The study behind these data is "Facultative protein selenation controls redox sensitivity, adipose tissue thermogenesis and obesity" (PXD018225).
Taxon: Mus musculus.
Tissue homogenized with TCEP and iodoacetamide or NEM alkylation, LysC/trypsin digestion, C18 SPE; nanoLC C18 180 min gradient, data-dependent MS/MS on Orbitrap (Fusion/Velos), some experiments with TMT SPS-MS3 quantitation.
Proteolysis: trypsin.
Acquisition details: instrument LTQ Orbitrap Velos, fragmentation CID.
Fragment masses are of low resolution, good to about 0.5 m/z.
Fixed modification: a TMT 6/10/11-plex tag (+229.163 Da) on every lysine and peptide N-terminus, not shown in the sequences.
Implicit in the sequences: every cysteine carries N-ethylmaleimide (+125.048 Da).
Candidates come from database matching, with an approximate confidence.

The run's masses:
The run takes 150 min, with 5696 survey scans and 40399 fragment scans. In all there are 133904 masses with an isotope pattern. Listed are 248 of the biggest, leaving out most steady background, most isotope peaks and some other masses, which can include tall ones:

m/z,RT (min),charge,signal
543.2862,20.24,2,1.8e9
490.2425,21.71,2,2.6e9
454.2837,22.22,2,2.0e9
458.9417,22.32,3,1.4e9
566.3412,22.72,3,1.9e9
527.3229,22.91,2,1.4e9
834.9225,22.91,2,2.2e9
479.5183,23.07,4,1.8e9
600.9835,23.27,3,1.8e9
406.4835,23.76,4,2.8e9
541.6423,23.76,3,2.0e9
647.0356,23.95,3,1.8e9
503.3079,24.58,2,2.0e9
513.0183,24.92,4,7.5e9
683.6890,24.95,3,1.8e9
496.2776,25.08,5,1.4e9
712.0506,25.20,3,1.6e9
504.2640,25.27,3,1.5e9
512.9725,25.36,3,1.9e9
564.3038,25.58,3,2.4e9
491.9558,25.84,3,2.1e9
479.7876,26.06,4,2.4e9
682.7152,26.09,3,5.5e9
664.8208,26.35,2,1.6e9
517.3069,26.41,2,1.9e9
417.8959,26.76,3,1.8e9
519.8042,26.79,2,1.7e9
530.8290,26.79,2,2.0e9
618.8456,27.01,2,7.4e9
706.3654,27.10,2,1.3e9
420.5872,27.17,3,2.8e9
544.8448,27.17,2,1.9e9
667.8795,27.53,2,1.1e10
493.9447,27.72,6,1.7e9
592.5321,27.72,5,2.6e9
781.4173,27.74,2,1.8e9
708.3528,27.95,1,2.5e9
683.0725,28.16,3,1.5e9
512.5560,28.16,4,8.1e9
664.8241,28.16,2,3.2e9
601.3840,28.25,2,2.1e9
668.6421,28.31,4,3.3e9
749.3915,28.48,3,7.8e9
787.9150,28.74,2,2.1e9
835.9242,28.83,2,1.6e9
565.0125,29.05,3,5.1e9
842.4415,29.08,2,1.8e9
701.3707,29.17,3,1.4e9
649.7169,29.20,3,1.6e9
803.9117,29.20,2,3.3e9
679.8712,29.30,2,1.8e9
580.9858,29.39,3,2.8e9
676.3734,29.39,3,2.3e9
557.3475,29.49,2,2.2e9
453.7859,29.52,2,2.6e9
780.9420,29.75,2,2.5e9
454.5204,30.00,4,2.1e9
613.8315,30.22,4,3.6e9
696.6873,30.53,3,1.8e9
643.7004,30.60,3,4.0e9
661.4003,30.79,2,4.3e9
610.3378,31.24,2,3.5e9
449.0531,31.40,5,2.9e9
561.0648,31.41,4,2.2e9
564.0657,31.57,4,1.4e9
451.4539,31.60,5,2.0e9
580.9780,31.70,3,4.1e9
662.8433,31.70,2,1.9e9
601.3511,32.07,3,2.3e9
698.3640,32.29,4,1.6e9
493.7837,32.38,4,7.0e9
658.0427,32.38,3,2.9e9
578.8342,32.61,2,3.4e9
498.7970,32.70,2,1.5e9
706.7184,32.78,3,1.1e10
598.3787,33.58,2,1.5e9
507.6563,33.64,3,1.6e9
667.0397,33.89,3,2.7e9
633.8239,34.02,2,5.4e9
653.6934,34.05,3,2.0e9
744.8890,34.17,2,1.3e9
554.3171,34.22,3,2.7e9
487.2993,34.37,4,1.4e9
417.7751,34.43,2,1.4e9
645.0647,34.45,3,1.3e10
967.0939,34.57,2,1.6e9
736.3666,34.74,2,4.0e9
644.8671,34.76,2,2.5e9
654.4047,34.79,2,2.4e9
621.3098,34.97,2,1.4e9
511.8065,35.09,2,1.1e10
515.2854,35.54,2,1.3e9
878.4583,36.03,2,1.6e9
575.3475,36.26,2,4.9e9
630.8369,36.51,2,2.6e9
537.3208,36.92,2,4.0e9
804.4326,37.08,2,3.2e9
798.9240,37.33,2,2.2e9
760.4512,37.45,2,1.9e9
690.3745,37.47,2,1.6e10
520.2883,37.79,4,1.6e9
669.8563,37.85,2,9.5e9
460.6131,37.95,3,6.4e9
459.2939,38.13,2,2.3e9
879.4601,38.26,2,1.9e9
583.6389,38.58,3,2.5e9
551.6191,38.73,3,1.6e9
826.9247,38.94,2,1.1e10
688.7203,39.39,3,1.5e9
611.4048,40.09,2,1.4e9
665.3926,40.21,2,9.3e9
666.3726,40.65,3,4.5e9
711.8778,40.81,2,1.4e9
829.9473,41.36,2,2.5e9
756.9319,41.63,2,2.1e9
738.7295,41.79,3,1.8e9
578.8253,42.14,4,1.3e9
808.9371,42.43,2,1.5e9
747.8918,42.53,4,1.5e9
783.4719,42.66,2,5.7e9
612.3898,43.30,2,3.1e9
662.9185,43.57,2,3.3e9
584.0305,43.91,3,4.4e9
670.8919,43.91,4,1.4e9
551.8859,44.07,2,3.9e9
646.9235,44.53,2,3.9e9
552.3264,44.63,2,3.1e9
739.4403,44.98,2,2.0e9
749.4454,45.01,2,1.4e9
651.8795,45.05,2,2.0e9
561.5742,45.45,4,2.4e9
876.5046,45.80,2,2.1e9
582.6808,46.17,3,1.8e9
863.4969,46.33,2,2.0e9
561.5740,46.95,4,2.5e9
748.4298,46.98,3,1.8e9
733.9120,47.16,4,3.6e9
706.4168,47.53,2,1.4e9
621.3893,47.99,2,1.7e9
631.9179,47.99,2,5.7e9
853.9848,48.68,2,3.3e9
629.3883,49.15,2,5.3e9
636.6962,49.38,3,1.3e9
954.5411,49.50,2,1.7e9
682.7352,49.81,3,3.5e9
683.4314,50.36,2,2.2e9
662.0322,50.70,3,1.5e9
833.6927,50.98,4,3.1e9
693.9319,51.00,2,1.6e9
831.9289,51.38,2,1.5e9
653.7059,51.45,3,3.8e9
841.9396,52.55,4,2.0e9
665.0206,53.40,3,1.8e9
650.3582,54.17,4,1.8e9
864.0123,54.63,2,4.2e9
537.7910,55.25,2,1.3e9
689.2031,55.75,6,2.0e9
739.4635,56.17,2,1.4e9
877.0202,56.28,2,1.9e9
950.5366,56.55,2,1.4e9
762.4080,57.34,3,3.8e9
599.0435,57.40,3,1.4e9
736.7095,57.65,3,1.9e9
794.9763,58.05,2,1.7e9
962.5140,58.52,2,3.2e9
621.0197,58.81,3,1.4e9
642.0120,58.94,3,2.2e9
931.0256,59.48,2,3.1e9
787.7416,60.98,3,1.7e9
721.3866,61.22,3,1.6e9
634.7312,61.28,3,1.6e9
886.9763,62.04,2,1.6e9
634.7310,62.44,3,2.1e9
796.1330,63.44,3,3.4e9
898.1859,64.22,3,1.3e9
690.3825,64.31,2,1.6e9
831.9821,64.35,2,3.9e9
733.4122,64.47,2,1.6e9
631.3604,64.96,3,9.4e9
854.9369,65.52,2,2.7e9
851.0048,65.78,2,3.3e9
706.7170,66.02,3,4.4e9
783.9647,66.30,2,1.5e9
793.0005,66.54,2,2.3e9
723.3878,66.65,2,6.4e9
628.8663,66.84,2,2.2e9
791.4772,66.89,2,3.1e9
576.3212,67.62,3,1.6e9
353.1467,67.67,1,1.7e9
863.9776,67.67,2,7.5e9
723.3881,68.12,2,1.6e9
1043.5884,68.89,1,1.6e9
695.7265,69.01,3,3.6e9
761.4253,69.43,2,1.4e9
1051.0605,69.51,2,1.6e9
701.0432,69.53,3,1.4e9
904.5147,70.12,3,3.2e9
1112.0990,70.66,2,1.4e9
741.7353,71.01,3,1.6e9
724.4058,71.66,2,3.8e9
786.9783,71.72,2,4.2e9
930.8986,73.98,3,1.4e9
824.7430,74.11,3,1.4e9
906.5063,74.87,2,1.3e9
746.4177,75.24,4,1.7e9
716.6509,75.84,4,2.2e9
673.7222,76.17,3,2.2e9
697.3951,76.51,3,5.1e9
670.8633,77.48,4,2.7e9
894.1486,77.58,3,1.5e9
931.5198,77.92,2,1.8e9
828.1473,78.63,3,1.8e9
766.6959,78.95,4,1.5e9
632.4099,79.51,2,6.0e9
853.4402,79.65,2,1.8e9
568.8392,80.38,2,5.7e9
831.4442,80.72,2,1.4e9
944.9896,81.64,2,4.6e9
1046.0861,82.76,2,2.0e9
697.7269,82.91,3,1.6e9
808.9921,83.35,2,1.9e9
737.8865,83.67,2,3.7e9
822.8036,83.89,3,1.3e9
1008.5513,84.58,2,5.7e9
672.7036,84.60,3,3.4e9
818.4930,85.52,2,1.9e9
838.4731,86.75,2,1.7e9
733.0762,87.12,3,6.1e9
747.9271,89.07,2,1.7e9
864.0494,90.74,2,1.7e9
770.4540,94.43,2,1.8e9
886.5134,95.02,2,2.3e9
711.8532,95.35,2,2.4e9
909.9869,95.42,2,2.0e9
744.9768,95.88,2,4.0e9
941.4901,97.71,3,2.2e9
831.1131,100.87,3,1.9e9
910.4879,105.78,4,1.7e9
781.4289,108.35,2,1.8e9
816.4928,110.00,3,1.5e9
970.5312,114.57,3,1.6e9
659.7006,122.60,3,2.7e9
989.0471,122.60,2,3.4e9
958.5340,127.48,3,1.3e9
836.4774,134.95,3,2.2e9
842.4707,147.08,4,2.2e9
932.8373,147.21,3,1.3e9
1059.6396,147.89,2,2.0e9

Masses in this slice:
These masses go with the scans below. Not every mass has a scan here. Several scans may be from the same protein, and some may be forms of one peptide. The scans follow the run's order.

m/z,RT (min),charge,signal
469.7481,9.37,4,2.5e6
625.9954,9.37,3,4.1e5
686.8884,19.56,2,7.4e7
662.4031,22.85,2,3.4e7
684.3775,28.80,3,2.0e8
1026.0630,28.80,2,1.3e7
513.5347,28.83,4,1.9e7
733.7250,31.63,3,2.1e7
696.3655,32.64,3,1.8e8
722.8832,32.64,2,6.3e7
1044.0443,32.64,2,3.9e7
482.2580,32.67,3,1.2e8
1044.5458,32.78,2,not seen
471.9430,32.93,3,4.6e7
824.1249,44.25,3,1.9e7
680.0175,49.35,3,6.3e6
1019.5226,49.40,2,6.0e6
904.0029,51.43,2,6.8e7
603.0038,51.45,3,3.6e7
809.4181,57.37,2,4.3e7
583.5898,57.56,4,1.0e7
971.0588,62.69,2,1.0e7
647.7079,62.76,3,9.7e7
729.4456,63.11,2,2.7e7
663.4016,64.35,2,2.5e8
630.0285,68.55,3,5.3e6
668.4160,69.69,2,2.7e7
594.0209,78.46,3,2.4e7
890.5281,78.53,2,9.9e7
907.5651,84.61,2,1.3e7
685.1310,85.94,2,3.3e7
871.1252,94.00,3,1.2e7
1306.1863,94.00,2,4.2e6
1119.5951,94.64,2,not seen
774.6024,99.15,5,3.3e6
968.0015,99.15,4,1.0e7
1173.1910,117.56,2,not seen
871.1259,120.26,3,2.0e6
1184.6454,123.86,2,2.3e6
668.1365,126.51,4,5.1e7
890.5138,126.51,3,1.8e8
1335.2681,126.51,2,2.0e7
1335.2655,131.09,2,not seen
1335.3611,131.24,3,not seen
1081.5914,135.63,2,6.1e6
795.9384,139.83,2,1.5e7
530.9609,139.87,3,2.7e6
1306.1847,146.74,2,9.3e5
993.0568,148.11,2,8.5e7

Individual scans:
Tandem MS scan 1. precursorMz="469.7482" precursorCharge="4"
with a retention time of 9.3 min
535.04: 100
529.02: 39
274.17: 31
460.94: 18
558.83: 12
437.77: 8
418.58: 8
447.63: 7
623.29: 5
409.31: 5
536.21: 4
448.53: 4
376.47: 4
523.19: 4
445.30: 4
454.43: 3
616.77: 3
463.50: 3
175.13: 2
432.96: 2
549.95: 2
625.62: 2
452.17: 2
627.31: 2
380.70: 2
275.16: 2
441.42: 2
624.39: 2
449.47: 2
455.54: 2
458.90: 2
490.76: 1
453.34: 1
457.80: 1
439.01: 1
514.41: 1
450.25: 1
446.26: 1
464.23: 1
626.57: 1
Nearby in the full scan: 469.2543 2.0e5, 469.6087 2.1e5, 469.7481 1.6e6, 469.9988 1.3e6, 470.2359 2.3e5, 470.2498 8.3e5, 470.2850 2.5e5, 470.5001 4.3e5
Top candidate: SRGNTQATAHSFDVR (prob. 99%)
Source protein: Protein odr-4 homolog (Odr4, Q4PJX1)
Labelled peaks:
- b13^3, 535.04
- y2, 274.17
- b9^2, 558.83
- y5, 623.29
- b8^2, 523.19
- a2, 445.30
- y11^2, 616.77
- y1, 175.13
- y5 isotope, 624.39

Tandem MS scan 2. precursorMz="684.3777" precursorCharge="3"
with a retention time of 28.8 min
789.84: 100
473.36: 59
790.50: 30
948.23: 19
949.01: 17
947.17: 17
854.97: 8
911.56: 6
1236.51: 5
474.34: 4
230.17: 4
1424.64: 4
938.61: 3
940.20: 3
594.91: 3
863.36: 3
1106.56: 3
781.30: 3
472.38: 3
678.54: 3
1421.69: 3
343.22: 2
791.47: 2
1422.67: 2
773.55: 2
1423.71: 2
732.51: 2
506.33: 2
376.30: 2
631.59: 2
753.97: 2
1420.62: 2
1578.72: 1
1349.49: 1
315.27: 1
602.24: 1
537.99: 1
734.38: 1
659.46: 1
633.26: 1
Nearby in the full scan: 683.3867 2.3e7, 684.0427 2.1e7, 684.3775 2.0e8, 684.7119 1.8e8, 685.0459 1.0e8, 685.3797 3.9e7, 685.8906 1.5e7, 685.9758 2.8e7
Top candidate: LYCENEKDPK (prob. 99%)
Source protein: Isoleucine--tRNA ligase, mitochondrial (Iars2, Q8BIJ6)
Labelled peaks:
- b8^2, 789.84
- y2, 473.36
- y9^2, 854.97
- y2 isotope, 474.34
- y6^2, 594.91
- b4, 863.36
- b6, 1106.56
- precursor-H2O^3, 678.54
- b1, 343.22
- y8^2, 773.55
- b7^2, 732.51
- b2, 506.33
- y1, 376.30
- b8, 1578.72
- b3, 734.38

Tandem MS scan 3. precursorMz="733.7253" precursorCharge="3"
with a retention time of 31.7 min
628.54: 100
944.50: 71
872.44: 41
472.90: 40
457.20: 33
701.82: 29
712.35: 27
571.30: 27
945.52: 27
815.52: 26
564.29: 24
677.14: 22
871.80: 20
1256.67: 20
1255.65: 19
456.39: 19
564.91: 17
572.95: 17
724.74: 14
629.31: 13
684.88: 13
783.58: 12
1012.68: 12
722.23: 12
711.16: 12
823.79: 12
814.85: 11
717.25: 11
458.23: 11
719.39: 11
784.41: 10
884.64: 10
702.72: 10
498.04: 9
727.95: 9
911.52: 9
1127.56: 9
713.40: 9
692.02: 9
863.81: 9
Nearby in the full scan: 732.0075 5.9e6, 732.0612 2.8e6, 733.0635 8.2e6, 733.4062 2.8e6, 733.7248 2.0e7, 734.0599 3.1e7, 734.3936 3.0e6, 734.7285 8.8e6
Top candidate: GHIFVQTDQPIYNPGQR (prob. 99%)
Source protein: Complement C4-B (C4b, P01029) (or a close relative)
Labelled peaks:
- b9^2, 628.54
- y8, 944.50
- b13^2, 872.44
- y8^2, 472.90
- y4, 457.20
- y5, 571.30
- y8 isotope, 945.52
- b8^2, 564.29
- b10^2, 677.14
- b9, 1255.65
- b6^2, 456.39
- b5, 783.58
- b7, 1012.68
- b12^2, 814.85
- y6-NH3, 717.25
- y4 isotope, 458.23
- precursor-H2O^3, 727.95
- b6, 911.52
- b8, 1127.56

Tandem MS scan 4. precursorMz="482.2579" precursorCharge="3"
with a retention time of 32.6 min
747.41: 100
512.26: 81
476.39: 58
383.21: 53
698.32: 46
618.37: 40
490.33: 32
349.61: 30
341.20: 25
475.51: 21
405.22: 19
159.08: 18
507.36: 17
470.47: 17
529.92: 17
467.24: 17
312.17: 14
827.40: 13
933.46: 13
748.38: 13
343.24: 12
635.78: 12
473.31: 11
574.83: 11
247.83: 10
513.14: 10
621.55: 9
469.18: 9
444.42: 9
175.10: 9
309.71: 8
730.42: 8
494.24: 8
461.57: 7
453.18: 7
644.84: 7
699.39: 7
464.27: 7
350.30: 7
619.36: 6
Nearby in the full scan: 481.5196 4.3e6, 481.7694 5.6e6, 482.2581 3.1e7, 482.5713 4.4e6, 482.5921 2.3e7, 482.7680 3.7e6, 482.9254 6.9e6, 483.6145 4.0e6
Top candidate: LFQEWEAHR (prob. 99%)
Source protein: Ribosome quality control complex subunit TCF25 (Tcf25, Q8R3L2)
Labelled peaks:
- b4, 747.41
- y4, 512.26
- precursor-H2O^3, 476.39
- y3, 383.21
- y5, 698.32
- b3, 618.37
- b2, 490.33
- y5^2, 349.61
- y6-H2O^2, 405.22
- Imm-W, 159.08
- b5^2, 467.24
- y2, 312.17
- y6, 827.40
- b5, 933.46
- b4 isotope, 748.38
- b1, 343.24
- b8^2, 635.78
- y4-H2O^2, 247.83
- y4 isotope, 513.14
- y7-H2O^2, 469.18
- y1, 175.10
- b3^2, 309.71
- b4-NH3, 730.42
- y4-H2O, 494.24
- y5 isotope, 699.39
- b3 isotope, 619.36

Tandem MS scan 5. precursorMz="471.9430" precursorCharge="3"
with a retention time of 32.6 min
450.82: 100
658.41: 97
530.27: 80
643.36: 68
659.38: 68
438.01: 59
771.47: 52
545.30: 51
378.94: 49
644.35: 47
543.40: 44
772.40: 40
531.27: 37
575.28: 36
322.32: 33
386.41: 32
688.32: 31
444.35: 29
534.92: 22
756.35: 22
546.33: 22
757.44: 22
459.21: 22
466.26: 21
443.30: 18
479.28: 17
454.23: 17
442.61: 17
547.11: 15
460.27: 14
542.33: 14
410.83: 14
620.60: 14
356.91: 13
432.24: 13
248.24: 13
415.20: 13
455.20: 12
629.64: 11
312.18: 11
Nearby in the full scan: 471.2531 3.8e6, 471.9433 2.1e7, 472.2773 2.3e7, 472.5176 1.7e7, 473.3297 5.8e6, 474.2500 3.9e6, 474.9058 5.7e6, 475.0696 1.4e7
Top candidate: SDIIILAM[Oxidation]HR (prob. 99%)
Source protein: Metalloreductase STEAP4 (Steap4, Q923B6)
Labelled peaks:
- b4, 658.41
- y4, 530.27
- y5, 643.36
- b5, 771.47
- b3, 545.30
- y6^2, 378.94
- y4 isotope, 531.27
- y5^2, 322.32
- b5^2, 386.41
- y6, 756.35
- b3 isotope, 546.33
- y3, 459.21
- precursor-H2O^3, 466.26
- b9^2, 620.60
- b2, 432.24
- y2, 312.18

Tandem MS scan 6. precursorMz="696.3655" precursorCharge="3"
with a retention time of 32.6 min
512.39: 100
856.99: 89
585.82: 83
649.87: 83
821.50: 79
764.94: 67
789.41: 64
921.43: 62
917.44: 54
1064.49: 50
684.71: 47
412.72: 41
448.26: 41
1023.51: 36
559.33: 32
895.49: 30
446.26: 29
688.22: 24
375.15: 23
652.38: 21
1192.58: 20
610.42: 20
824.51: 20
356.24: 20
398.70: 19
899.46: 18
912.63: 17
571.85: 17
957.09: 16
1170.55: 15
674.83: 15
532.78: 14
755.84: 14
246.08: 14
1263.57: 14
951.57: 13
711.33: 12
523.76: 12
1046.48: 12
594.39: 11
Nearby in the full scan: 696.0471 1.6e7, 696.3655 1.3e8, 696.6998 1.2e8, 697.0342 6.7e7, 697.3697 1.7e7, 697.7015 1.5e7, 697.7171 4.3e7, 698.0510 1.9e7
Top candidate: HSQEIAQFQTELAEAR (prob. 99%)
Source protein: Golgin subfamily A member 3 (Golga3, P55937)
Labelled peaks:
- b7^2, 512.39
- b13^2, 856.99
- b8^2, 585.82
- b9^2, 649.87
- b12^2, 821.50
- b11^2, 764.94
- y7, 789.41
- b14^2, 921.43
- y8, 917.44
- y9, 1064.49
- b5^2, 412.72
- b6^2, 448.26
- b7, 1023.51
- y5, 559.33
- b6, 895.49
- y4, 446.26
- y6, 688.22
- y3, 375.15
- y10, 1192.58
- b5, 824.51
- b4^2, 356.24
- y8-H2O, 899.46
- b14-H2O^2, 912.63
- b15^2, 957.09
- b8, 1170.55
- y9^2, 532.78
- b11-H2O^2, 755.84
- y2, 246.08
- y11, 1263.57
- b4, 711.33
- y9-H2O^2, 523.76
- y9-H2O, 1046.48

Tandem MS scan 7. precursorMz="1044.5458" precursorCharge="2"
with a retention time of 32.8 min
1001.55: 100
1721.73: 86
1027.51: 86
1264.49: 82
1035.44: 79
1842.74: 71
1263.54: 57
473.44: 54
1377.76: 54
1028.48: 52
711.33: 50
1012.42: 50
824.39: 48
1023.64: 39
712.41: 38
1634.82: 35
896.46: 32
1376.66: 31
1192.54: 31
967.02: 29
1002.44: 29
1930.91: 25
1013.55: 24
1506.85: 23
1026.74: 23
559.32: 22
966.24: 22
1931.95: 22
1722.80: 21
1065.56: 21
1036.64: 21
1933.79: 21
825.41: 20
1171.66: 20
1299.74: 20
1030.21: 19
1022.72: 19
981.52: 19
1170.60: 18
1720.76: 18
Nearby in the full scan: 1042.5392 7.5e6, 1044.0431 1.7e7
Top candidate: HSQEIAQFQTELAEAR selected as M+1 (prob. 60%); else HSQEIAQFQ[Deamidated]TELAEAR (prob. 25%); else other (prob. 15%)
Source protein: Golgin subfamily A member 3 (Golga3, P55937)
Labelled peaks under the best match:
- precursor-H2O^2, 1035.44
- y11, 1263.54
- b4, 711.33
- b5, 824.39
- b7, 1023.64
- y12, 1376.66
- y10, 1192.54
- y5, 559.32
- b5 isotope, 825.41
- b8, 1170.60
- y15, 1720.76

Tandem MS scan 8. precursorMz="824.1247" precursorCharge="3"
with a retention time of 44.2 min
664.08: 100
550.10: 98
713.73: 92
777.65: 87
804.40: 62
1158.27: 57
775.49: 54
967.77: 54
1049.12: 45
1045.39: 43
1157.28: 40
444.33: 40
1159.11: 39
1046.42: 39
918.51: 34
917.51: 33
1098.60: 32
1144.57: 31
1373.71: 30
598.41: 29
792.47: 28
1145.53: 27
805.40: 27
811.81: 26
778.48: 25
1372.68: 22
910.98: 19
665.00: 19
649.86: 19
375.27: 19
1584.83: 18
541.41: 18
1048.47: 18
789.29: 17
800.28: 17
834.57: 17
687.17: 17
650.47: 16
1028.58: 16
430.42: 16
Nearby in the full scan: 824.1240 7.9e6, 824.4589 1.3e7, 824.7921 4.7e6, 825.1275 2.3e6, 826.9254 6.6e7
Top candidate: GNKEPNPMVQLSVQDVTR (prob. 90%)
Source protein: Extended synaptotagmin-1 (Esyt1, Q3U7R1)
Labelled peaks:
- b8^2, 664.08
- b6^2, 550.10
- b9^2, 713.73
- b10^2, 777.65
- y7, 804.40
- y9, 1045.39
- b4^2, 444.33
- y8, 917.51
- b6, 1098.60
- y10, 1144.57
- b7^2, 598.41
- y14^2, 792.47
- y10 isotope, 1145.53
- y7 isotope, 805.40
- y12, 1372.68
- y3, 375.27
- b15^2, 1048.47
- y12^2, 687.17
- y9-NH3, 1028.58

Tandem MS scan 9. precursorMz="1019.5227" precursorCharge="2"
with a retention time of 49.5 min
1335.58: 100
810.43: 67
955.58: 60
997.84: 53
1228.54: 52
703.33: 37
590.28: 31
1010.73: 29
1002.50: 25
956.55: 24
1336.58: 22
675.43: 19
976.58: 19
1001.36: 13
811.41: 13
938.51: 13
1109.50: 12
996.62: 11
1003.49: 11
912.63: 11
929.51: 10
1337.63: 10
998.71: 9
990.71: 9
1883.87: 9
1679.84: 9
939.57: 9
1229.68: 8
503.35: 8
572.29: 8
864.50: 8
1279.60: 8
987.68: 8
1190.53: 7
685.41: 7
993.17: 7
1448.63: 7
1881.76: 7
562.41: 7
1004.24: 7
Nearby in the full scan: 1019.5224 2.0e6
Top candidate: EGSSIPELADSVAYQSR (prob. 99%)
Source protein: A-kinase anchor protein 9 (Akap9, Q70FJ1)
Labelled peaks:
- y12, 1335.58
- y7, 810.43
- b10, 1228.54
- b5, 703.33
- b4, 590.28
- precursor-H2O^2, 1010.73
- y12 isotope, 1336.58
- a5, 675.43
- y7 isotope, 811.41
- y10, 1109.50
- y9, 996.62
- b7, 929.51
- y16, 1679.84
- b10 isotope, 1229.68
- b3, 503.35
- b4-H2O, 572.29
- b5-H2O, 685.41
- y13, 1448.63
- a4, 562.41

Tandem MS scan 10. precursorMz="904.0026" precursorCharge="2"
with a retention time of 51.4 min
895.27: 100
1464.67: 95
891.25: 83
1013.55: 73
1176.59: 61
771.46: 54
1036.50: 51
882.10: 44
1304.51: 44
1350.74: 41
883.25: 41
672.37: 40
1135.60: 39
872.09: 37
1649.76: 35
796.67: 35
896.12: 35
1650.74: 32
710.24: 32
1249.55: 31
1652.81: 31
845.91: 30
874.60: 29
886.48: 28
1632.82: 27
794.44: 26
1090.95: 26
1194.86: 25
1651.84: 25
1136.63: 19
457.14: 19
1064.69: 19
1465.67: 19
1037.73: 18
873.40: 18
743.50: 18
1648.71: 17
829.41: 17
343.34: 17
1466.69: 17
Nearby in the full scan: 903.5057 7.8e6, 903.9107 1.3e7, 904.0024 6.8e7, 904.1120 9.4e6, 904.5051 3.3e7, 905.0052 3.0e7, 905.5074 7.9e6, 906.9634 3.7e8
Top candidate: LNTNVELYQSLQR (prob. 99%)
Source protein: Mitochondrial intermediate peptidase (Mipep, A6H611)
Labelled peaks:
- precursor-H2O^2, 895.27
- y12, 1464.67
- b7, 1013.55
- b8, 1176.59
- b5, 771.46
- y8, 1036.50
- y11, 1350.74
- b4, 672.37
- y9, 1135.60
- y10, 1249.55
- b12, 1632.82
- y6, 794.44
- y9 isotope, 1136.63
- b2, 457.14
- y12 isotope, 1465.67
- a5, 743.50
- b1, 343.34

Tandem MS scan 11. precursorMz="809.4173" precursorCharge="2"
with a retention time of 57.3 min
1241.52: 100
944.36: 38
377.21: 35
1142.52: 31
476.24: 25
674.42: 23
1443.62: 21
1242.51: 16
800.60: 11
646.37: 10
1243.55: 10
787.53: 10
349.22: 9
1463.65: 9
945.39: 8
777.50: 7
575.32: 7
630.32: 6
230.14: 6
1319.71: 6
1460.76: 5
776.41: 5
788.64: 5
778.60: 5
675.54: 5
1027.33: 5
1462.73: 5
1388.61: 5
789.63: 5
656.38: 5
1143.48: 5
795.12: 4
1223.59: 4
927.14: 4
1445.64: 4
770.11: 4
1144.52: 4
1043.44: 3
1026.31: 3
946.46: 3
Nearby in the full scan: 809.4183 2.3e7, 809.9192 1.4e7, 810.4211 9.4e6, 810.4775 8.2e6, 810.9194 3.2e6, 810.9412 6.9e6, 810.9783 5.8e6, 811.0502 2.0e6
Top candidate: FPTVPGAQDWDR (prob. 99%)
Source protein: Extended synaptotagmin-1 (Esyt1, Q3U7R1)
Labelled peaks:
- y11, 1241.52
- y8, 944.36
- b1, 377.21
- b9, 1142.52
- y3, 476.24
- b4, 674.42
- b11, 1443.62
- y11 isotope, 1242.51
- precursor-H2O^2, 800.60
- a4, 646.37
- a1, 349.22
- y8 isotope, 945.39
- b3, 575.32
- b4 isotope, 675.54
- b4-H2O, 656.38
- b9 isotope, 1143.48
- y11-H2O, 1223.59
- y9, 1043.44

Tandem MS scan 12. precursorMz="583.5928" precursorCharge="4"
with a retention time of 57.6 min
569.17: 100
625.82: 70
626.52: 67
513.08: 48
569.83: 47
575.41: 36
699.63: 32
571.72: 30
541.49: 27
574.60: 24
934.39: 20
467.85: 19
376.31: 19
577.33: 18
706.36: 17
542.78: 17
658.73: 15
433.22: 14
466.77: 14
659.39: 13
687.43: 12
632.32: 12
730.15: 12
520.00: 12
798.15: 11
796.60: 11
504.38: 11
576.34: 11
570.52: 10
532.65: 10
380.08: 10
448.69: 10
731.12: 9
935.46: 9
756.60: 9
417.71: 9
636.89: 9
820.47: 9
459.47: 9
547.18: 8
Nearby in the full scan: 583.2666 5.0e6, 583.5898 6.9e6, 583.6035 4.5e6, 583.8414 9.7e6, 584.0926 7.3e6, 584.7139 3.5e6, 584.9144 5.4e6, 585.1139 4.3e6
Top candidate: FSLENNFLLQHNIRK (prob. 99%)
Source protein: Signal transducer and activator of transcription 1 (Stat1, P42225)
Labelled peaks:
- y7^2, 569.17
- y8^2, 625.82
- y6^2, 513.08
- y9^2, 699.63
- b7^2, 541.49
- b6 or y13^2, 934.39
- y1, 376.31
- b3, 577.33
- b4, 706.36
- y9^3, 466.77
- y10^2, 756.60
- b5, 820.47

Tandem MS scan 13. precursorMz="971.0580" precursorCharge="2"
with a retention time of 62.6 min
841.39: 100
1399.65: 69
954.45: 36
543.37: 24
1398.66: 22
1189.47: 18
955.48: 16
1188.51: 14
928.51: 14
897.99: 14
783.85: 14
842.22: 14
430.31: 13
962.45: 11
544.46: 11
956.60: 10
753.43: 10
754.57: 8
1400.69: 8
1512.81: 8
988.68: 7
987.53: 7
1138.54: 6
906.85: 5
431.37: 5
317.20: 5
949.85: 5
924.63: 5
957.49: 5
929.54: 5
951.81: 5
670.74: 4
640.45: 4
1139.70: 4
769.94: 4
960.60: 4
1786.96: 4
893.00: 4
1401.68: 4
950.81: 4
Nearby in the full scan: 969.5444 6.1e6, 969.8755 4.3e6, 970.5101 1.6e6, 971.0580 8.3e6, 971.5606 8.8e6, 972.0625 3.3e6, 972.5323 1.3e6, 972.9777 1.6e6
Top candidate: SIIPLPHPVRPEDIE (prob. 99%)
Source protein: N-alpha-acetyltransferase 20 (Naa20, P61600)
Labelled peaks:
- b13^2, 841.39
- y8, 954.45
- b3, 543.37
- y12, 1398.66
- y8 isotope, 955.48
- y10, 1188.51
- b14^2, 897.99
- b12^2, 783.85
- b2, 430.31
- b3 isotope, 544.46
- b5, 753.43
- b7, 987.53
- b2 isotope, 431.37
- b1, 317.20
- b4, 640.45

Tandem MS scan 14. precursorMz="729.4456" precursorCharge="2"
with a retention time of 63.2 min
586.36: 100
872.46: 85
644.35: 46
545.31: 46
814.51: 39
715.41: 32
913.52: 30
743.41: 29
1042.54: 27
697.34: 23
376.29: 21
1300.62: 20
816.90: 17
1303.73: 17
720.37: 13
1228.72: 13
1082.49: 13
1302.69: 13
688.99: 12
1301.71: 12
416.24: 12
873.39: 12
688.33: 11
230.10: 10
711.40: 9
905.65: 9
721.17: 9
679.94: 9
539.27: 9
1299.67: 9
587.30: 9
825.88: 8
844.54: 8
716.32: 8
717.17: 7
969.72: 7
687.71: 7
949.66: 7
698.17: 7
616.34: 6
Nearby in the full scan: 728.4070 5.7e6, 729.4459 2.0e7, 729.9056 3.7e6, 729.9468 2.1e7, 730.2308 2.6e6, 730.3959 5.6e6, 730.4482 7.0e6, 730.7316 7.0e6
Top candidate: WEVVEPLK (prob. 99%)
Source protein: PX domain-containing protein kinase-like protein (Pxk, Q8BX57)
Labelled peaks:
- y3, 586.36
- b5, 872.46
- b3, 644.35
- b2, 545.31
- y5, 814.51
- y4, 715.41
- y6, 913.52
- b4, 743.41
- y7, 1042.54
- y4-H2O, 697.34
- y1, 376.29
- precursor-H2O^2, 720.37
- b7, 1082.49
- b1, 416.24
- b5 isotope, 873.39
- y3 isotope, 587.30
- y4 isotope, 716.32
- y4-H2O isotope, 698.17
- a3, 616.34

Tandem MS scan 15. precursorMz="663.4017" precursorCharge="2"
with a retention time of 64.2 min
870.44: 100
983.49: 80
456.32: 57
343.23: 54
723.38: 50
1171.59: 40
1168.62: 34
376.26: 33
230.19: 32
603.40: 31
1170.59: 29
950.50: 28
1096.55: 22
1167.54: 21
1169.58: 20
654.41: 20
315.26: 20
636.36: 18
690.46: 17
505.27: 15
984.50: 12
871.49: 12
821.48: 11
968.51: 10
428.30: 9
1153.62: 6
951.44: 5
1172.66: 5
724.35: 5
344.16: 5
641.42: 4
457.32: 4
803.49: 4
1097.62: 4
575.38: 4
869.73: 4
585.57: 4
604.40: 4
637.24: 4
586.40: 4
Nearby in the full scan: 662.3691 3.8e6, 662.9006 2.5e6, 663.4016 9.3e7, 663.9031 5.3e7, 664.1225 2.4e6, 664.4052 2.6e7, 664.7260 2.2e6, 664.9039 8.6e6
Top candidate: LIFSMEK (prob. 99%)
Source protein: Protein odr-4 homolog (Odr4, Q4PJX1)
Labelled peaks:
- y5, 870.44
- y6, 983.49
- b2, 456.32
- b1, 343.23
- y4, 723.38
- y1, 376.26
- b3, 603.40
- b6, 950.50
- precursor-H2O^2, 654.41
- a1, 315.26
- y3, 636.36
- b4, 690.46
- y2, 505.27
- y6 isotope, 984.50
- y5 isotope, 871.49
- b5, 821.48
- a2, 428.30
- b6 isotope, 951.44
- y4 isotope, 724.35
- b2 isotope, 457.32
- b5-H2O, 803.49
- a3, 575.38
- b3-H2O, 585.57
- b3 isotope, 604.40
- y3 isotope, 637.24

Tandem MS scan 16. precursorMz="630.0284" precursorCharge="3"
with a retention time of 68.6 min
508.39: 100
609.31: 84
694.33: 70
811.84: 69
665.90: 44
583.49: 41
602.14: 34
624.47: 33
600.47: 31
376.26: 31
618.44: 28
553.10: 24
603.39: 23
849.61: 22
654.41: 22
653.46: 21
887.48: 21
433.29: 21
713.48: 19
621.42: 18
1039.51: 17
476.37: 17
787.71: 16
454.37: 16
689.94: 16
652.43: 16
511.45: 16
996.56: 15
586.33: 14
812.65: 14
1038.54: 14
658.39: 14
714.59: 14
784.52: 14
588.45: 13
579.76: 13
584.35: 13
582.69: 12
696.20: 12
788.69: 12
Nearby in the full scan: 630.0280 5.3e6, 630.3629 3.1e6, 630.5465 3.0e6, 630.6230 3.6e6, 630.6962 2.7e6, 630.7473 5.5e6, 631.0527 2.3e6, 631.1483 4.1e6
Top candidate: LSPVSHGNTIALFFR (prob. 90%)
Source protein: Ribosome quality control complex subunit TCF25 (Tcf25, Q8R3L2)
Labelled peaks:
- precursor-H2O^3, 624.47
- b10^2, 618.44
- y5, 653.46
- b5, 713.48
- b7^2, 454.37
- b8^2, 511.45
- y9, 1038.54
- y10^2, 588.45

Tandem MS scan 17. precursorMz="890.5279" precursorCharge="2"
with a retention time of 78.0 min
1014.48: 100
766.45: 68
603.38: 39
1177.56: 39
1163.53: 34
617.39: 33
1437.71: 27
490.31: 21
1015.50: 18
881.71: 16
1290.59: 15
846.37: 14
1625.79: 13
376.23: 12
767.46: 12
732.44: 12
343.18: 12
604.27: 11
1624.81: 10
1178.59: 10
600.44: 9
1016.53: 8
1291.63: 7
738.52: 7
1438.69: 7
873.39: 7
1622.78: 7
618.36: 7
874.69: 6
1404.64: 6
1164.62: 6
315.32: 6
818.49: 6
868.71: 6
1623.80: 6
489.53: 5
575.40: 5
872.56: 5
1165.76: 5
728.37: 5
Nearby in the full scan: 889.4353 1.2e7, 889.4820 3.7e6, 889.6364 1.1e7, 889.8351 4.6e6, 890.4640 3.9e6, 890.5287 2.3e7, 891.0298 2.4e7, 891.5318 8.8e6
Top candidate: IFLYPNADQLK (prob. 99%)
Source protein: Mitochondrial intermediate peptidase (Mipep, A6H611)
Labelled peaks:
- y7, 1014.48
- b4, 766.45
- b3, 603.38
- y8, 1177.56
- b8, 1163.53
- y3, 617.39
- y10, 1437.71
- b2, 490.31
- y7 isotope, 1015.50
- precursor-H2O^2, 881.71
- y9, 1290.59
- y1, 376.23
- b4 isotope, 767.46
- y4, 732.44
- b1, 343.18
- b3 isotope, 604.27
- y8 isotope, 1178.59
- y3-NH3, 600.44
- b9, 1291.63
- a4, 738.52
- y10 isotope, 1438.69
- y3 isotope, 618.36
- b10, 1404.64
- b8 isotope, 1164.62
- a1, 315.32
- a3, 575.40

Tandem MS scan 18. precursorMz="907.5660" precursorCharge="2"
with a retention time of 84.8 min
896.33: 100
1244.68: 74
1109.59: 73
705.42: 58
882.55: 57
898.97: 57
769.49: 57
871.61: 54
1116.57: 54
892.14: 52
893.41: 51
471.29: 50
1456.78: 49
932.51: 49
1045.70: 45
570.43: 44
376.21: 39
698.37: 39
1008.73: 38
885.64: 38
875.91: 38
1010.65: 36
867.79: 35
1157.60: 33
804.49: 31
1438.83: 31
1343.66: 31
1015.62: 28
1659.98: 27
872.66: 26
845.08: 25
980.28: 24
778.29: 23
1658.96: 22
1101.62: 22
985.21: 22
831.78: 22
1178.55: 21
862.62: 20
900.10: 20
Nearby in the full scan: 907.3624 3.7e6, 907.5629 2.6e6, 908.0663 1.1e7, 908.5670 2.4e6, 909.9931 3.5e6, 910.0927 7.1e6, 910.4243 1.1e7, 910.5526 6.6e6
Top candidate: QLVQALQVSLEK (prob. 99%)
Source protein: Golgin subfamily A member 3 (Golga3, P55937)
Labelled peaks:
- y9, 1244.68
- b8, 1109.59
- y4, 705.42
- b6, 882.55
- b5, 769.49
- y8, 1116.57
- b2, 471.29
- y11, 1456.78
- y6, 932.51
- y7, 1045.70
- b3, 570.43
- y1, 376.21
- b4, 698.37
- b7, 1010.65
- y5, 804.49
- b11, 1438.83
- y10, 1343.66
- b9-H2O, 1178.55

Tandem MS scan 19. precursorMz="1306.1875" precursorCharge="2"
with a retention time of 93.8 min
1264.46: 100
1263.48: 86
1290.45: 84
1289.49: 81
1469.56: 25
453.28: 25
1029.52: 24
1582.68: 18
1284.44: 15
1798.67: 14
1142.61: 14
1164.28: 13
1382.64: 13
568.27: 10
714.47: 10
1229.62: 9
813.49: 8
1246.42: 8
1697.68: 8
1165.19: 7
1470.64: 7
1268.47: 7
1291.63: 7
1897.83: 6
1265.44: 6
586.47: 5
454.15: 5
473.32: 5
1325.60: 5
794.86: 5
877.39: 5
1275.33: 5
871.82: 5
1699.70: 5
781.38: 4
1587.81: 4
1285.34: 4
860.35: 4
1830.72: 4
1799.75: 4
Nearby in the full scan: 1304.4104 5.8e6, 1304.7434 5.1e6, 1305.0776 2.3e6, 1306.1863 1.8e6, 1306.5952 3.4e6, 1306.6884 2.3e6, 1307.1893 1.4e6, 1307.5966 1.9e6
Top candidate: ATAIQVTDISGGCGAMYEIK (prob. 99%)
Source protein: BolA-like protein 3 (Bola3, Q8CEI1)
Labelled peaks:
- y11, 1469.56
- b8, 1029.52
- y12, 1582.68
- y14, 1798.67
- b9, 1142.61
- y10, 1382.64
- b4-H2O, 568.27
- b5, 714.47
- b10, 1229.62
- b6, 813.49
- y13, 1697.68
- y11 isotope, 1470.64
- y8, 1268.47
- y15, 1897.83
- b4, 586.47
- b3, 473.32
- b15, 1699.70
- y4, 781.38
- b16, 1830.72
- y14 isotope, 1799.75

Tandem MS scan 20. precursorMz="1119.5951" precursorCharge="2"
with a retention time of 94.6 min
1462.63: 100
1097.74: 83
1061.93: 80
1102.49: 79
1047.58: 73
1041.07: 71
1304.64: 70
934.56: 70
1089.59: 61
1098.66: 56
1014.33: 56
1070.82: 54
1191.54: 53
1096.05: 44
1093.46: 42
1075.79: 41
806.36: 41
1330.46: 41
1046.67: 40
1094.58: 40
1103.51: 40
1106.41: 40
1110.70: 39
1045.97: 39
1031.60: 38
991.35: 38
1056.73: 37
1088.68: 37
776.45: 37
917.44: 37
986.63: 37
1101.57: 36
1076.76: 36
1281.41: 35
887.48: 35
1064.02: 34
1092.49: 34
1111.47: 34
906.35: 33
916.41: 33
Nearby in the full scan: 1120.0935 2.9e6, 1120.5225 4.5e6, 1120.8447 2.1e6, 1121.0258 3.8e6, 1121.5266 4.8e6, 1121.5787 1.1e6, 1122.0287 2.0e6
Top candidate: AFNTISAWALQSGTLDASR (prob. 90%)
Source protein: Metalloreductase STEAP4 (Steap4, Q923B6)
Labelled peaks:
- y14, 1462.63
- y10, 1047.58
- y12, 1304.64
- y9 or b7, 934.56
- b9, 1191.54
- y8, 806.36
- precursor-H2O^2, 1110.70
- b5, 776.45

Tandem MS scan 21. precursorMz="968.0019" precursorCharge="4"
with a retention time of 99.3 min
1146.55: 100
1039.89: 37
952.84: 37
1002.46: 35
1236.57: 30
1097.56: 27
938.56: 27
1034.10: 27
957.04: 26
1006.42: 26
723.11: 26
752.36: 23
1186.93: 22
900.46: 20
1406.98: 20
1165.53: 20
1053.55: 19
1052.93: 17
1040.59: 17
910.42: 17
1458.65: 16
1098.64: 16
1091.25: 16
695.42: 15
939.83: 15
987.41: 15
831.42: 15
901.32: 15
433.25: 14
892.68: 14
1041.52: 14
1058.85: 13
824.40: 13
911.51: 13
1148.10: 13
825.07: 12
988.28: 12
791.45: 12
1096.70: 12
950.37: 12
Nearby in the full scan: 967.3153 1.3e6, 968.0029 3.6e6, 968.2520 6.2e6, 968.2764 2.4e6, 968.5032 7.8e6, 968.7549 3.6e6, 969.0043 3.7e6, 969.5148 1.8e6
Top candidate: AHADEFPLTTDSSEKQGVVCIFGTGDFGK (prob. 90%)
Source protein: Metalloreductase STEAP4 (Steap4, Q923B6)
Labelled peaks:
- b27^3, 1146.55
- y24^3 or b24^3, 1039.89
- b19^2, 1236.57
- b26^3, 1097.56
- b23^3, 1006.42
- y5, 752.36
- b18^2, 1186.93
- b6, 900.46
- b21^2, 1406.98
- b28^3, 1165.53
- y8-NH3, 1040.59
- y7, 910.42
- y4, 695.42
- b22^3, 987.41
- b6 isotope, 901.32
- y2, 433.25
- y8-NH3 isotope, 1041.52
- b18^3, 791.45

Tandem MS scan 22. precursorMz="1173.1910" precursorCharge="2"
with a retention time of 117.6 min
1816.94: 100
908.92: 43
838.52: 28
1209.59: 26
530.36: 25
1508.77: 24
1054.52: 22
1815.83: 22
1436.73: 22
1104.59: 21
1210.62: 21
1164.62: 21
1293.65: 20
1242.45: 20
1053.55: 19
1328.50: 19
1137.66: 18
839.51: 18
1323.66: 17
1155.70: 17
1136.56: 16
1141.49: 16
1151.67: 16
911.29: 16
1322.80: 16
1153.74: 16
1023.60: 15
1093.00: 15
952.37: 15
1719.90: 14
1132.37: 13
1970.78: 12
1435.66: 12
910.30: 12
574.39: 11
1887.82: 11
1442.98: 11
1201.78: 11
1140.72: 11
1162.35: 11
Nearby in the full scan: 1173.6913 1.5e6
Top candidate: TQAPPSVILGVTNPFFAK (prob. 90%)
Source protein: Protein DENND6A (Dennd6a, Q8BH65)
Labelled peaks:
- y15^2, 908.92
- y5, 838.52
- y9, 1209.59
- b3, 530.36
- y15, 1815.83
- y9 isotope, 1210.62
- y7, 1053.55
- y5 isotope, 839.51
- b9, 1136.56
- y10, 1322.80
- b8, 1023.60
- y6, 952.37
- y11, 1435.66
- b7, 910.30

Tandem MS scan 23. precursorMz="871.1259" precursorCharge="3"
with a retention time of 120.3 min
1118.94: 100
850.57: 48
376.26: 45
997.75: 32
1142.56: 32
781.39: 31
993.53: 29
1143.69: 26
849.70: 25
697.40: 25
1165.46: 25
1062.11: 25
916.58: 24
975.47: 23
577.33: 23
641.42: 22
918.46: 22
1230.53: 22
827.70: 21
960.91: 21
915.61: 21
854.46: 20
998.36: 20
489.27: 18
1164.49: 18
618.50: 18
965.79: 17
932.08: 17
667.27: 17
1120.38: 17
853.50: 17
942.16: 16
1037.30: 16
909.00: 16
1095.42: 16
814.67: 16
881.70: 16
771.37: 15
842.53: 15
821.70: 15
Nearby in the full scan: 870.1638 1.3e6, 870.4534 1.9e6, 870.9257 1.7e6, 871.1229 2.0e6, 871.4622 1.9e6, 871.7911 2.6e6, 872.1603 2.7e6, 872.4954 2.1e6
Top candidate: ATAIQVTDISGGCGAMYEIK (prob. 90%)
Source protein: BolA-like protein 3 (Bola3, Q8CEI1)
Labelled peaks:
- b19^2, 1118.94
- b15^2, 850.57
- y1, 376.26
- b17^2, 997.75
- b9, 1142.56
- y4, 781.39
- b9 isotope, 1143.69
- y13^2, 849.70
- b5-NH3, 697.40
- b18^2, 1062.11
- y2, 489.27
- y3, 618.50

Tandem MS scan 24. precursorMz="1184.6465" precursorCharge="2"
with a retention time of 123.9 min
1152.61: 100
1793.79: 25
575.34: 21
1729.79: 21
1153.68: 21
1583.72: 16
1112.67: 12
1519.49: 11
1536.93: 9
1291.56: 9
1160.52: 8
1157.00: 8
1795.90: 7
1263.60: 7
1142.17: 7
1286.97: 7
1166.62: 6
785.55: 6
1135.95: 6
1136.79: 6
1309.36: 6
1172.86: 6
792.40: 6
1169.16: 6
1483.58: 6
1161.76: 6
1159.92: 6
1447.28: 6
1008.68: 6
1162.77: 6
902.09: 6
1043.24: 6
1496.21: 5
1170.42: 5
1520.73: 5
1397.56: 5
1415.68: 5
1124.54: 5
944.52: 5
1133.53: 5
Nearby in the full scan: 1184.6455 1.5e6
Top candidate: VFVPLPGSTVM[Oxidation]LCDYK (prob. 60%); else other (prob. 40%)
Source protein: Protein odr-4 homolog (Odr4, Q4PJX1), if the peptide is right
Labelled peaks:
- y13, 1793.79
- b3, 575.34
- y11, 1583.72
- b5, 785.55
- y11^2, 792.40
- b8-H2O, 1008.68
- y6-H2O, 1124.54

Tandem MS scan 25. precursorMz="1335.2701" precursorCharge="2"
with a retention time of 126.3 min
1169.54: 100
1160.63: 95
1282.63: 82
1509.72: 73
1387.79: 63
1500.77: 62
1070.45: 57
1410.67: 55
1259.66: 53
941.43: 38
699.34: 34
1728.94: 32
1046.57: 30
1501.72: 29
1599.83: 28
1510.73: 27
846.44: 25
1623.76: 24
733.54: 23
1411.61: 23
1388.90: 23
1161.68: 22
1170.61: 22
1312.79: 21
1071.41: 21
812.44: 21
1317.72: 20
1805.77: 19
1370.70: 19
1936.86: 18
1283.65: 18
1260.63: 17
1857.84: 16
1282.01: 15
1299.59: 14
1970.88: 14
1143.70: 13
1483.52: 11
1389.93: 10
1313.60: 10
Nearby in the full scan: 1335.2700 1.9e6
Top candidate: PTAAELEEVLQVNSLIQTQK (prob. 99%)
Source protein: Extended synaptotagmin-1 (Esyt1, Q3U7R1)
Labelled peaks:
- b9, 1169.54
- y8, 1160.63
- b10, 1282.63
- b12, 1509.72
- y10, 1387.79
- y11, 1500.77
- b8, 1070.45
- b11, 1410.67
- y9, 1259.66
- b7, 941.43
- b5, 699.34
- y13, 1728.94
- y7, 1046.57
- y11 isotope, 1501.72
- y12, 1599.83
- b12 isotope, 1510.73
- y5, 846.44
- b13, 1623.76
- y4, 733.54
- b11 isotope, 1411.61
- y10 isotope, 1388.90
- y8 isotope, 1161.68
- b9 isotope, 1170.61
- b8 isotope, 1071.41
- b6, 812.44
- y10-NH3, 1370.70
- b16, 1936.86
- b10 isotope, 1283.65
- y9 isotope, 1260.63
- y14, 1857.84

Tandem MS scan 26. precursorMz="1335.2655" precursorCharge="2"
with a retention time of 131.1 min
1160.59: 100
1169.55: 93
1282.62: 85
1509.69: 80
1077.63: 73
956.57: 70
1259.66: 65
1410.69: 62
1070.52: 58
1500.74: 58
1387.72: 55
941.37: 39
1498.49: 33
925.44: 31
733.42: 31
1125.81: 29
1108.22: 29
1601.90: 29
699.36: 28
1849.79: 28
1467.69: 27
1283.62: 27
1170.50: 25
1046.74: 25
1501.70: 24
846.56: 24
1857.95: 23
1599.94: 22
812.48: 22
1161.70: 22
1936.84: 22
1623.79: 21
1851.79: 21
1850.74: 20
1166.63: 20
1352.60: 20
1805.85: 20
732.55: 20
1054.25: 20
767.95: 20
The same precursor as scan 25, but 5 min later. Recurring here: that scan's y5, y7, y8, y9, y10, y11, y12 and y14.
Top candidate: PTAAELEEVLQVNSLIQTQK (prob. 99%)
Source protein: Extended synaptotagmin-1 (Esyt1, Q3U7R1)
Labelled peaks:
- y8, 1160.59
- b9, 1169.55
- b10, 1282.62
- b12, 1509.69
- y9, 1259.66
- b11, 1410.69
- b8, 1070.52
- y11, 1500.74
- y10, 1387.72
- b7, 941.37
- y4, 733.42
- b5, 699.36
- b10 isotope, 1283.62
- b9 isotope, 1170.50
- y7, 1046.74
- y11 isotope, 1501.70
- y5, 846.56
- y14, 1857.95
- y12, 1599.94
- b6, 812.48
- y8 isotope, 1161.70
- b13, 1623.79
- b15-H2O, 1805.85

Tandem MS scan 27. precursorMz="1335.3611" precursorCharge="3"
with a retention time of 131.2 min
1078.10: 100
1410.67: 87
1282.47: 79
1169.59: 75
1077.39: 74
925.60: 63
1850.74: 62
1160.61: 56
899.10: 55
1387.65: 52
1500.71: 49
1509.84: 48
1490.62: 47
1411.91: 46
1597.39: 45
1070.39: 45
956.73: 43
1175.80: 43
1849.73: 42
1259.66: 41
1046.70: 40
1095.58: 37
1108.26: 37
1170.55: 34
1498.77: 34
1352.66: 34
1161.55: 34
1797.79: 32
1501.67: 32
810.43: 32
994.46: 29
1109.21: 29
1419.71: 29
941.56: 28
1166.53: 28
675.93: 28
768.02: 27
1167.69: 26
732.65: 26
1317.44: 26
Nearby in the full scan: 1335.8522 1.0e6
Top candidate: YKEDNIELAFDDLEPVADDSVAAVDQASHLVR selected as M+1 (prob. 98%)
Source protein: Unconventional myosin-XVIIIa (Myo18a, Q9JMH9)
Labelled peaks:
- b14^2 or y10-H2O, 1077.39
- y18^2 or y8, 925.60
- b11^2, 899.10
- b23^2, 1490.62
- b25^2, 1597.39
- b12^2, 956.73
- b16^2, 1175.80
- y18, 1849.73
- y20^2, 1046.70
- y10, 1095.58
- y13, 1352.66
- y7, 810.43
- b4, 994.46
- b21^2, 1419.71
- y11, 1166.53
- b7^2, 675.93
- b9^2, 768.02
- y11 isotope, 1167.69
- b8^2, 732.65
- b19-H2O^2 or b19-NH3^2, 1317.44

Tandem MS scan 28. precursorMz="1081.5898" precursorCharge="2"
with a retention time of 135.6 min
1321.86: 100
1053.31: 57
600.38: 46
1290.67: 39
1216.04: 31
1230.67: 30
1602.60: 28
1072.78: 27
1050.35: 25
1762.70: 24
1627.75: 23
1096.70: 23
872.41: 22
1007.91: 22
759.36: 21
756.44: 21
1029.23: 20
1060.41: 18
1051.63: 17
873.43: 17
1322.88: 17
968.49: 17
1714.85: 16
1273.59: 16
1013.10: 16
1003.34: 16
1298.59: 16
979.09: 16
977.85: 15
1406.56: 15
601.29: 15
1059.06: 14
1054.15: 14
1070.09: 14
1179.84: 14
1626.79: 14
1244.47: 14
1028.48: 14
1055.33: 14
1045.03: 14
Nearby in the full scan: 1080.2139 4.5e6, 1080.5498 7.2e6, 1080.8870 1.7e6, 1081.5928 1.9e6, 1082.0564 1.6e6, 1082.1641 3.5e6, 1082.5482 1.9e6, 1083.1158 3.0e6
Top candidate: not identified

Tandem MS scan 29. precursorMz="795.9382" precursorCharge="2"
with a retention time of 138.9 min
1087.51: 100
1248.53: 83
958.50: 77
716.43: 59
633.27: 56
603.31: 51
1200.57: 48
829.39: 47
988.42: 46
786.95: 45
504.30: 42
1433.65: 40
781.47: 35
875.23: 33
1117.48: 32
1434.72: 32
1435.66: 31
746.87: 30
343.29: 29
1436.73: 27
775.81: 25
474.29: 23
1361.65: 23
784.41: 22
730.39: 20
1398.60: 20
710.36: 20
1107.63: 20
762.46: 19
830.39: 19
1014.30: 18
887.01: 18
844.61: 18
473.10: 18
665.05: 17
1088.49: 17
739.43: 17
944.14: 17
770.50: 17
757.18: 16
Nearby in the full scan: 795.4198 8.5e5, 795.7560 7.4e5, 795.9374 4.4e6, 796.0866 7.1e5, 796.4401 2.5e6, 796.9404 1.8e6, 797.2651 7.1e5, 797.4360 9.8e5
Top candidate: LMELLEEISER (prob. 99%)
Source protein: N-alpha-acetyltransferase 20 (Naa20, P61600)
Labelled peaks:
- b7, 1087.51
- y10, 1248.53
- b6, 958.50
- b4, 716.43
- y5, 633.27
- b3, 603.31
- b8, 1200.57
- b5, 829.39
- y8, 988.42
- precursor-H2O^2, 786.95
- y4, 504.30
- y7, 875.23
- y9, 1117.48
- b1, 343.29
- b2, 474.29
- b10-H2O, 1398.60
- y6, 762.46
- b5 isotope, 830.39
- b7 isotope, 1088.49

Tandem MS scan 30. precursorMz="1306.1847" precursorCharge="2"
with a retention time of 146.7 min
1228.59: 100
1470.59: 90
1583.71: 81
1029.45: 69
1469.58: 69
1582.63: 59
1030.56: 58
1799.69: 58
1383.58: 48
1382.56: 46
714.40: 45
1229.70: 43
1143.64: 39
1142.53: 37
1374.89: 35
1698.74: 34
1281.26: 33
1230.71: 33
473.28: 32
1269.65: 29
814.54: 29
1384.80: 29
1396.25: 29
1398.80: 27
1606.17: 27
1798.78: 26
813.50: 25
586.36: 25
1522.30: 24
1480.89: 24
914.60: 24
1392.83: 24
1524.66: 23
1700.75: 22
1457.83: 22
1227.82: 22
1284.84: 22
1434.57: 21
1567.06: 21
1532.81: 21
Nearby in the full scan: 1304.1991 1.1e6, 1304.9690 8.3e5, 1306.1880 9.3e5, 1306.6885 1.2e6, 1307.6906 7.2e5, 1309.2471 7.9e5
Same precursor as scan 19, but 53 min later. The peaks in common include that scan's b5, b6, b8, b9, y10, y11, y12 and y14.
Top candidate: ATAIQVTDISGGCGAMYEIK (prob. 90%)
Source protein: BolA-like protein 3 (Bola3, Q8CEI1)
Labelled peaks:
- b8, 1029.45
- y11, 1469.58
- y12, 1582.63
- y10 isotope, 1383.58
- y10, 1382.56
- b5, 714.40
- b9, 1142.53
- b3, 473.28
- b11-NH3, 1269.65
- y14, 1798.78
- b6, 813.50
- b4, 586.36
- b7, 914.60

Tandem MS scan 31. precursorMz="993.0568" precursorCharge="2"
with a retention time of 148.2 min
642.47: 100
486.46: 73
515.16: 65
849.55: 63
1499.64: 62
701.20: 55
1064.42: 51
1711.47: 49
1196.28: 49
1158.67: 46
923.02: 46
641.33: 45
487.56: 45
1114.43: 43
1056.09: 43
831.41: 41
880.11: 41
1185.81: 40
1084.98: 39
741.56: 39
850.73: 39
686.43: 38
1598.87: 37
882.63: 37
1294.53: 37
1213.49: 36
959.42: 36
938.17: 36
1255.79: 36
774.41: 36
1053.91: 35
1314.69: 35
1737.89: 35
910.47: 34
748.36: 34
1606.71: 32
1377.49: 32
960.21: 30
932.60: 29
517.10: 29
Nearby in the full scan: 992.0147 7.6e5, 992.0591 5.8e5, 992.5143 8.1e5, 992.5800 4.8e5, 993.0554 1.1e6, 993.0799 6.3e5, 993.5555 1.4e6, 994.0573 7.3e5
Top candidate: SCQTALAEILDVLVR (prob. 90%)
Source protein: Isoleucine--tRNA ligase, mitochondrial (Iars2, Q8BIJ6)
Labelled peaks:
- y4, 486.46
- b11, 1499.64
- b8, 1158.67
- b12, 1598.87
- b4, 774.41
- a2, 517.10

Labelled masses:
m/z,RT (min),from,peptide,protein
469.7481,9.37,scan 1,SRGNTQATAHSFDVR,Odr4
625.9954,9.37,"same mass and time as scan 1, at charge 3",SRGNTQATAHSFDVR,Odr4
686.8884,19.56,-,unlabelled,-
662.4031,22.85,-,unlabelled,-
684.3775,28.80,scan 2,LYCENEKDPK,Iars2
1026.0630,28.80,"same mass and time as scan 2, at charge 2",LYCENEKDPK,Iars2
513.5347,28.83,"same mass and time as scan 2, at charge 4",LYCENEKDPK,Iars2
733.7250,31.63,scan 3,GHIFVQTDQPIYNPGQR,C4b (or a close relative)
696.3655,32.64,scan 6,HSQEIAQFQTELAEAR,Golga3
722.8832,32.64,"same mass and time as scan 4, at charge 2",LFQEWEAHR,Tcf25
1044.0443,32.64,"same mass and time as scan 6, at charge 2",HSQEIAQFQTELAEAR,Golga3
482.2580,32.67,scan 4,LFQEWEAHR,Tcf25
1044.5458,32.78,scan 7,HSQEIAQFQTELAEAR selected as M+1 (uncertain),Golga3
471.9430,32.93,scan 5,SDIIILAM[Oxidation]HR,Steap4
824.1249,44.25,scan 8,GNKEPNPMVQLSVQDVTR,Esyt1
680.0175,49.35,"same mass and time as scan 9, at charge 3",EGSSIPELADSVAYQSR,Akap9
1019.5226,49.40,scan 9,EGSSIPELADSVAYQSR,Akap9
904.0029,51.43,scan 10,LNTNVELYQSLQR,Mipep
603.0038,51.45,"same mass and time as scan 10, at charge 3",LNTNVELYQSLQR,Mipep
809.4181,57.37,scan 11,FPTVPGAQDWDR,Esyt1
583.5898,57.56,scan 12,FSLENNFLLQHNIRK,Stat1
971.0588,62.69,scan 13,SIIPLPHPVRPEDIE,Naa20
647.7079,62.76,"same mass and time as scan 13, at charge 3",SIIPLPHPVRPEDIE,Naa20
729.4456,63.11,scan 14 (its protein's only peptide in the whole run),WEVVEPLK,Pxk (rests on one peptide)
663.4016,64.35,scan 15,LIFSMEK,Odr4
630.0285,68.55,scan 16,LSPVSHGNTIALFFR,Tcf25
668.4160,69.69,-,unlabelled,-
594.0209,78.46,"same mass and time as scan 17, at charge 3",IFLYPNADQLK,Mipep
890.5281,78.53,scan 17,IFLYPNADQLK,Mipep
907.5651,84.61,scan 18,QLVQALQVSLEK,Golga3
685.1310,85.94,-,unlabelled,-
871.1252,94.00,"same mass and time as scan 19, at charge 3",ATAIQVTDISGGCGAMYEIK,Bola3
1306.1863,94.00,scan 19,ATAIQVTDISGGCGAMYEIK,Bola3
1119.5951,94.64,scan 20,AFNTISAWALQSGTLDASR,Steap4
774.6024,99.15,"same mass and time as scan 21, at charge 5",AHADEFPLTTDSSEKQGVVCIFGTGDFGK,Steap4
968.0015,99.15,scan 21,AHADEFPLTTDSSEKQGVVCIFGTGDFGK,Steap4
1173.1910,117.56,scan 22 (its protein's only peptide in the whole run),TQAPPSVILGVTNPFFAK,Dennd6a (rests on one peptide)
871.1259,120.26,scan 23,ATAIQVTDISGGCGAMYEIK,Bola3
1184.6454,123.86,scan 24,VFVPLPGSTVM[Oxidation]LCDYK (uncertain),"Odr4, if the peptide is right"
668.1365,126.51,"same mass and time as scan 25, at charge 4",PTAAELEEVLQVNSLIQTQK,Esyt1
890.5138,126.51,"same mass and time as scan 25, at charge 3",PTAAELEEVLQVNSLIQTQK,Esyt1
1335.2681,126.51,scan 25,PTAAELEEVLQVNSLIQTQK,Esyt1
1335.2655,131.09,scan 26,PTAAELEEVLQVNSLIQTQK,Esyt1
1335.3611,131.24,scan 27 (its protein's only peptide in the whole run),YKEDNIELAFDDLEPVADDSVAAVDQASHLVR selected as M+1,Myo18a (rests on one peptide)
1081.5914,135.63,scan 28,unlabelled,-
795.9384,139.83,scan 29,LMELLEEISER,Naa20
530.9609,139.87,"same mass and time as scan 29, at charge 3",LMELLEEISER,Naa20
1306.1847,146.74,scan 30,ATAIQVTDISGGCGAMYEIK,Bola3
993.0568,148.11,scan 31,SCQTALAEILDVLVR,Iars2

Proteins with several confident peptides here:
- Scans 1 and 15: 2 peptides of Protein odr-4 homolog (Odr4, Q4PJX1). These scans cover residues 111-117 and 240-254 of its 447 residues. Scan 24 may belong here too.
- Scans 2 and 31: 2 peptides of Isoleucine--tRNA ligase, mitochondrial (Iars2, Q8BIJ6). These scans cover residues 806-815 and 818-832 of its 1012 residues.
- Scans 4 and 16: 2 peptides of Ribosome quality control complex subunit TCF25 (Tcf25, Q8R3L2). These scans cover residues 402-410 and 601-615 of its 676 residues.
- Scans 5, 20 and 21: 3 peptides of Metalloreductase STEAP4 (Steap4, Q923B6). These scans cover residues 4-32, 74-83 and 133-151 of its 470 residues.
- Scans 6, 7 and 18: 2 peptides of Golgin subfamily A member 3 (Golga3, P55937). These scans cover residues 1168-1179 and 1243-1258 of its 1487 residues.
- Scans 8, 11, 25 and 26: 3 peptides of Extended synaptotagmin-1 (Esyt1, Q3U7R1). These scans cover residues 485-502, 595-606 and 759-778 of its 1092 residues.
- Scans 10 and 17: 2 peptides of Mitochondrial intermediate peptidase (Mipep, A6H611). These scans cover residues 150-162 and 268-278 of its 711 residues.
- Scans 13 and 29: 2 peptides of N-alpha-acetyltransferase 20 (Naa20, P61600). These scans cover residues 92-102 and 164-178 of its 178 residues.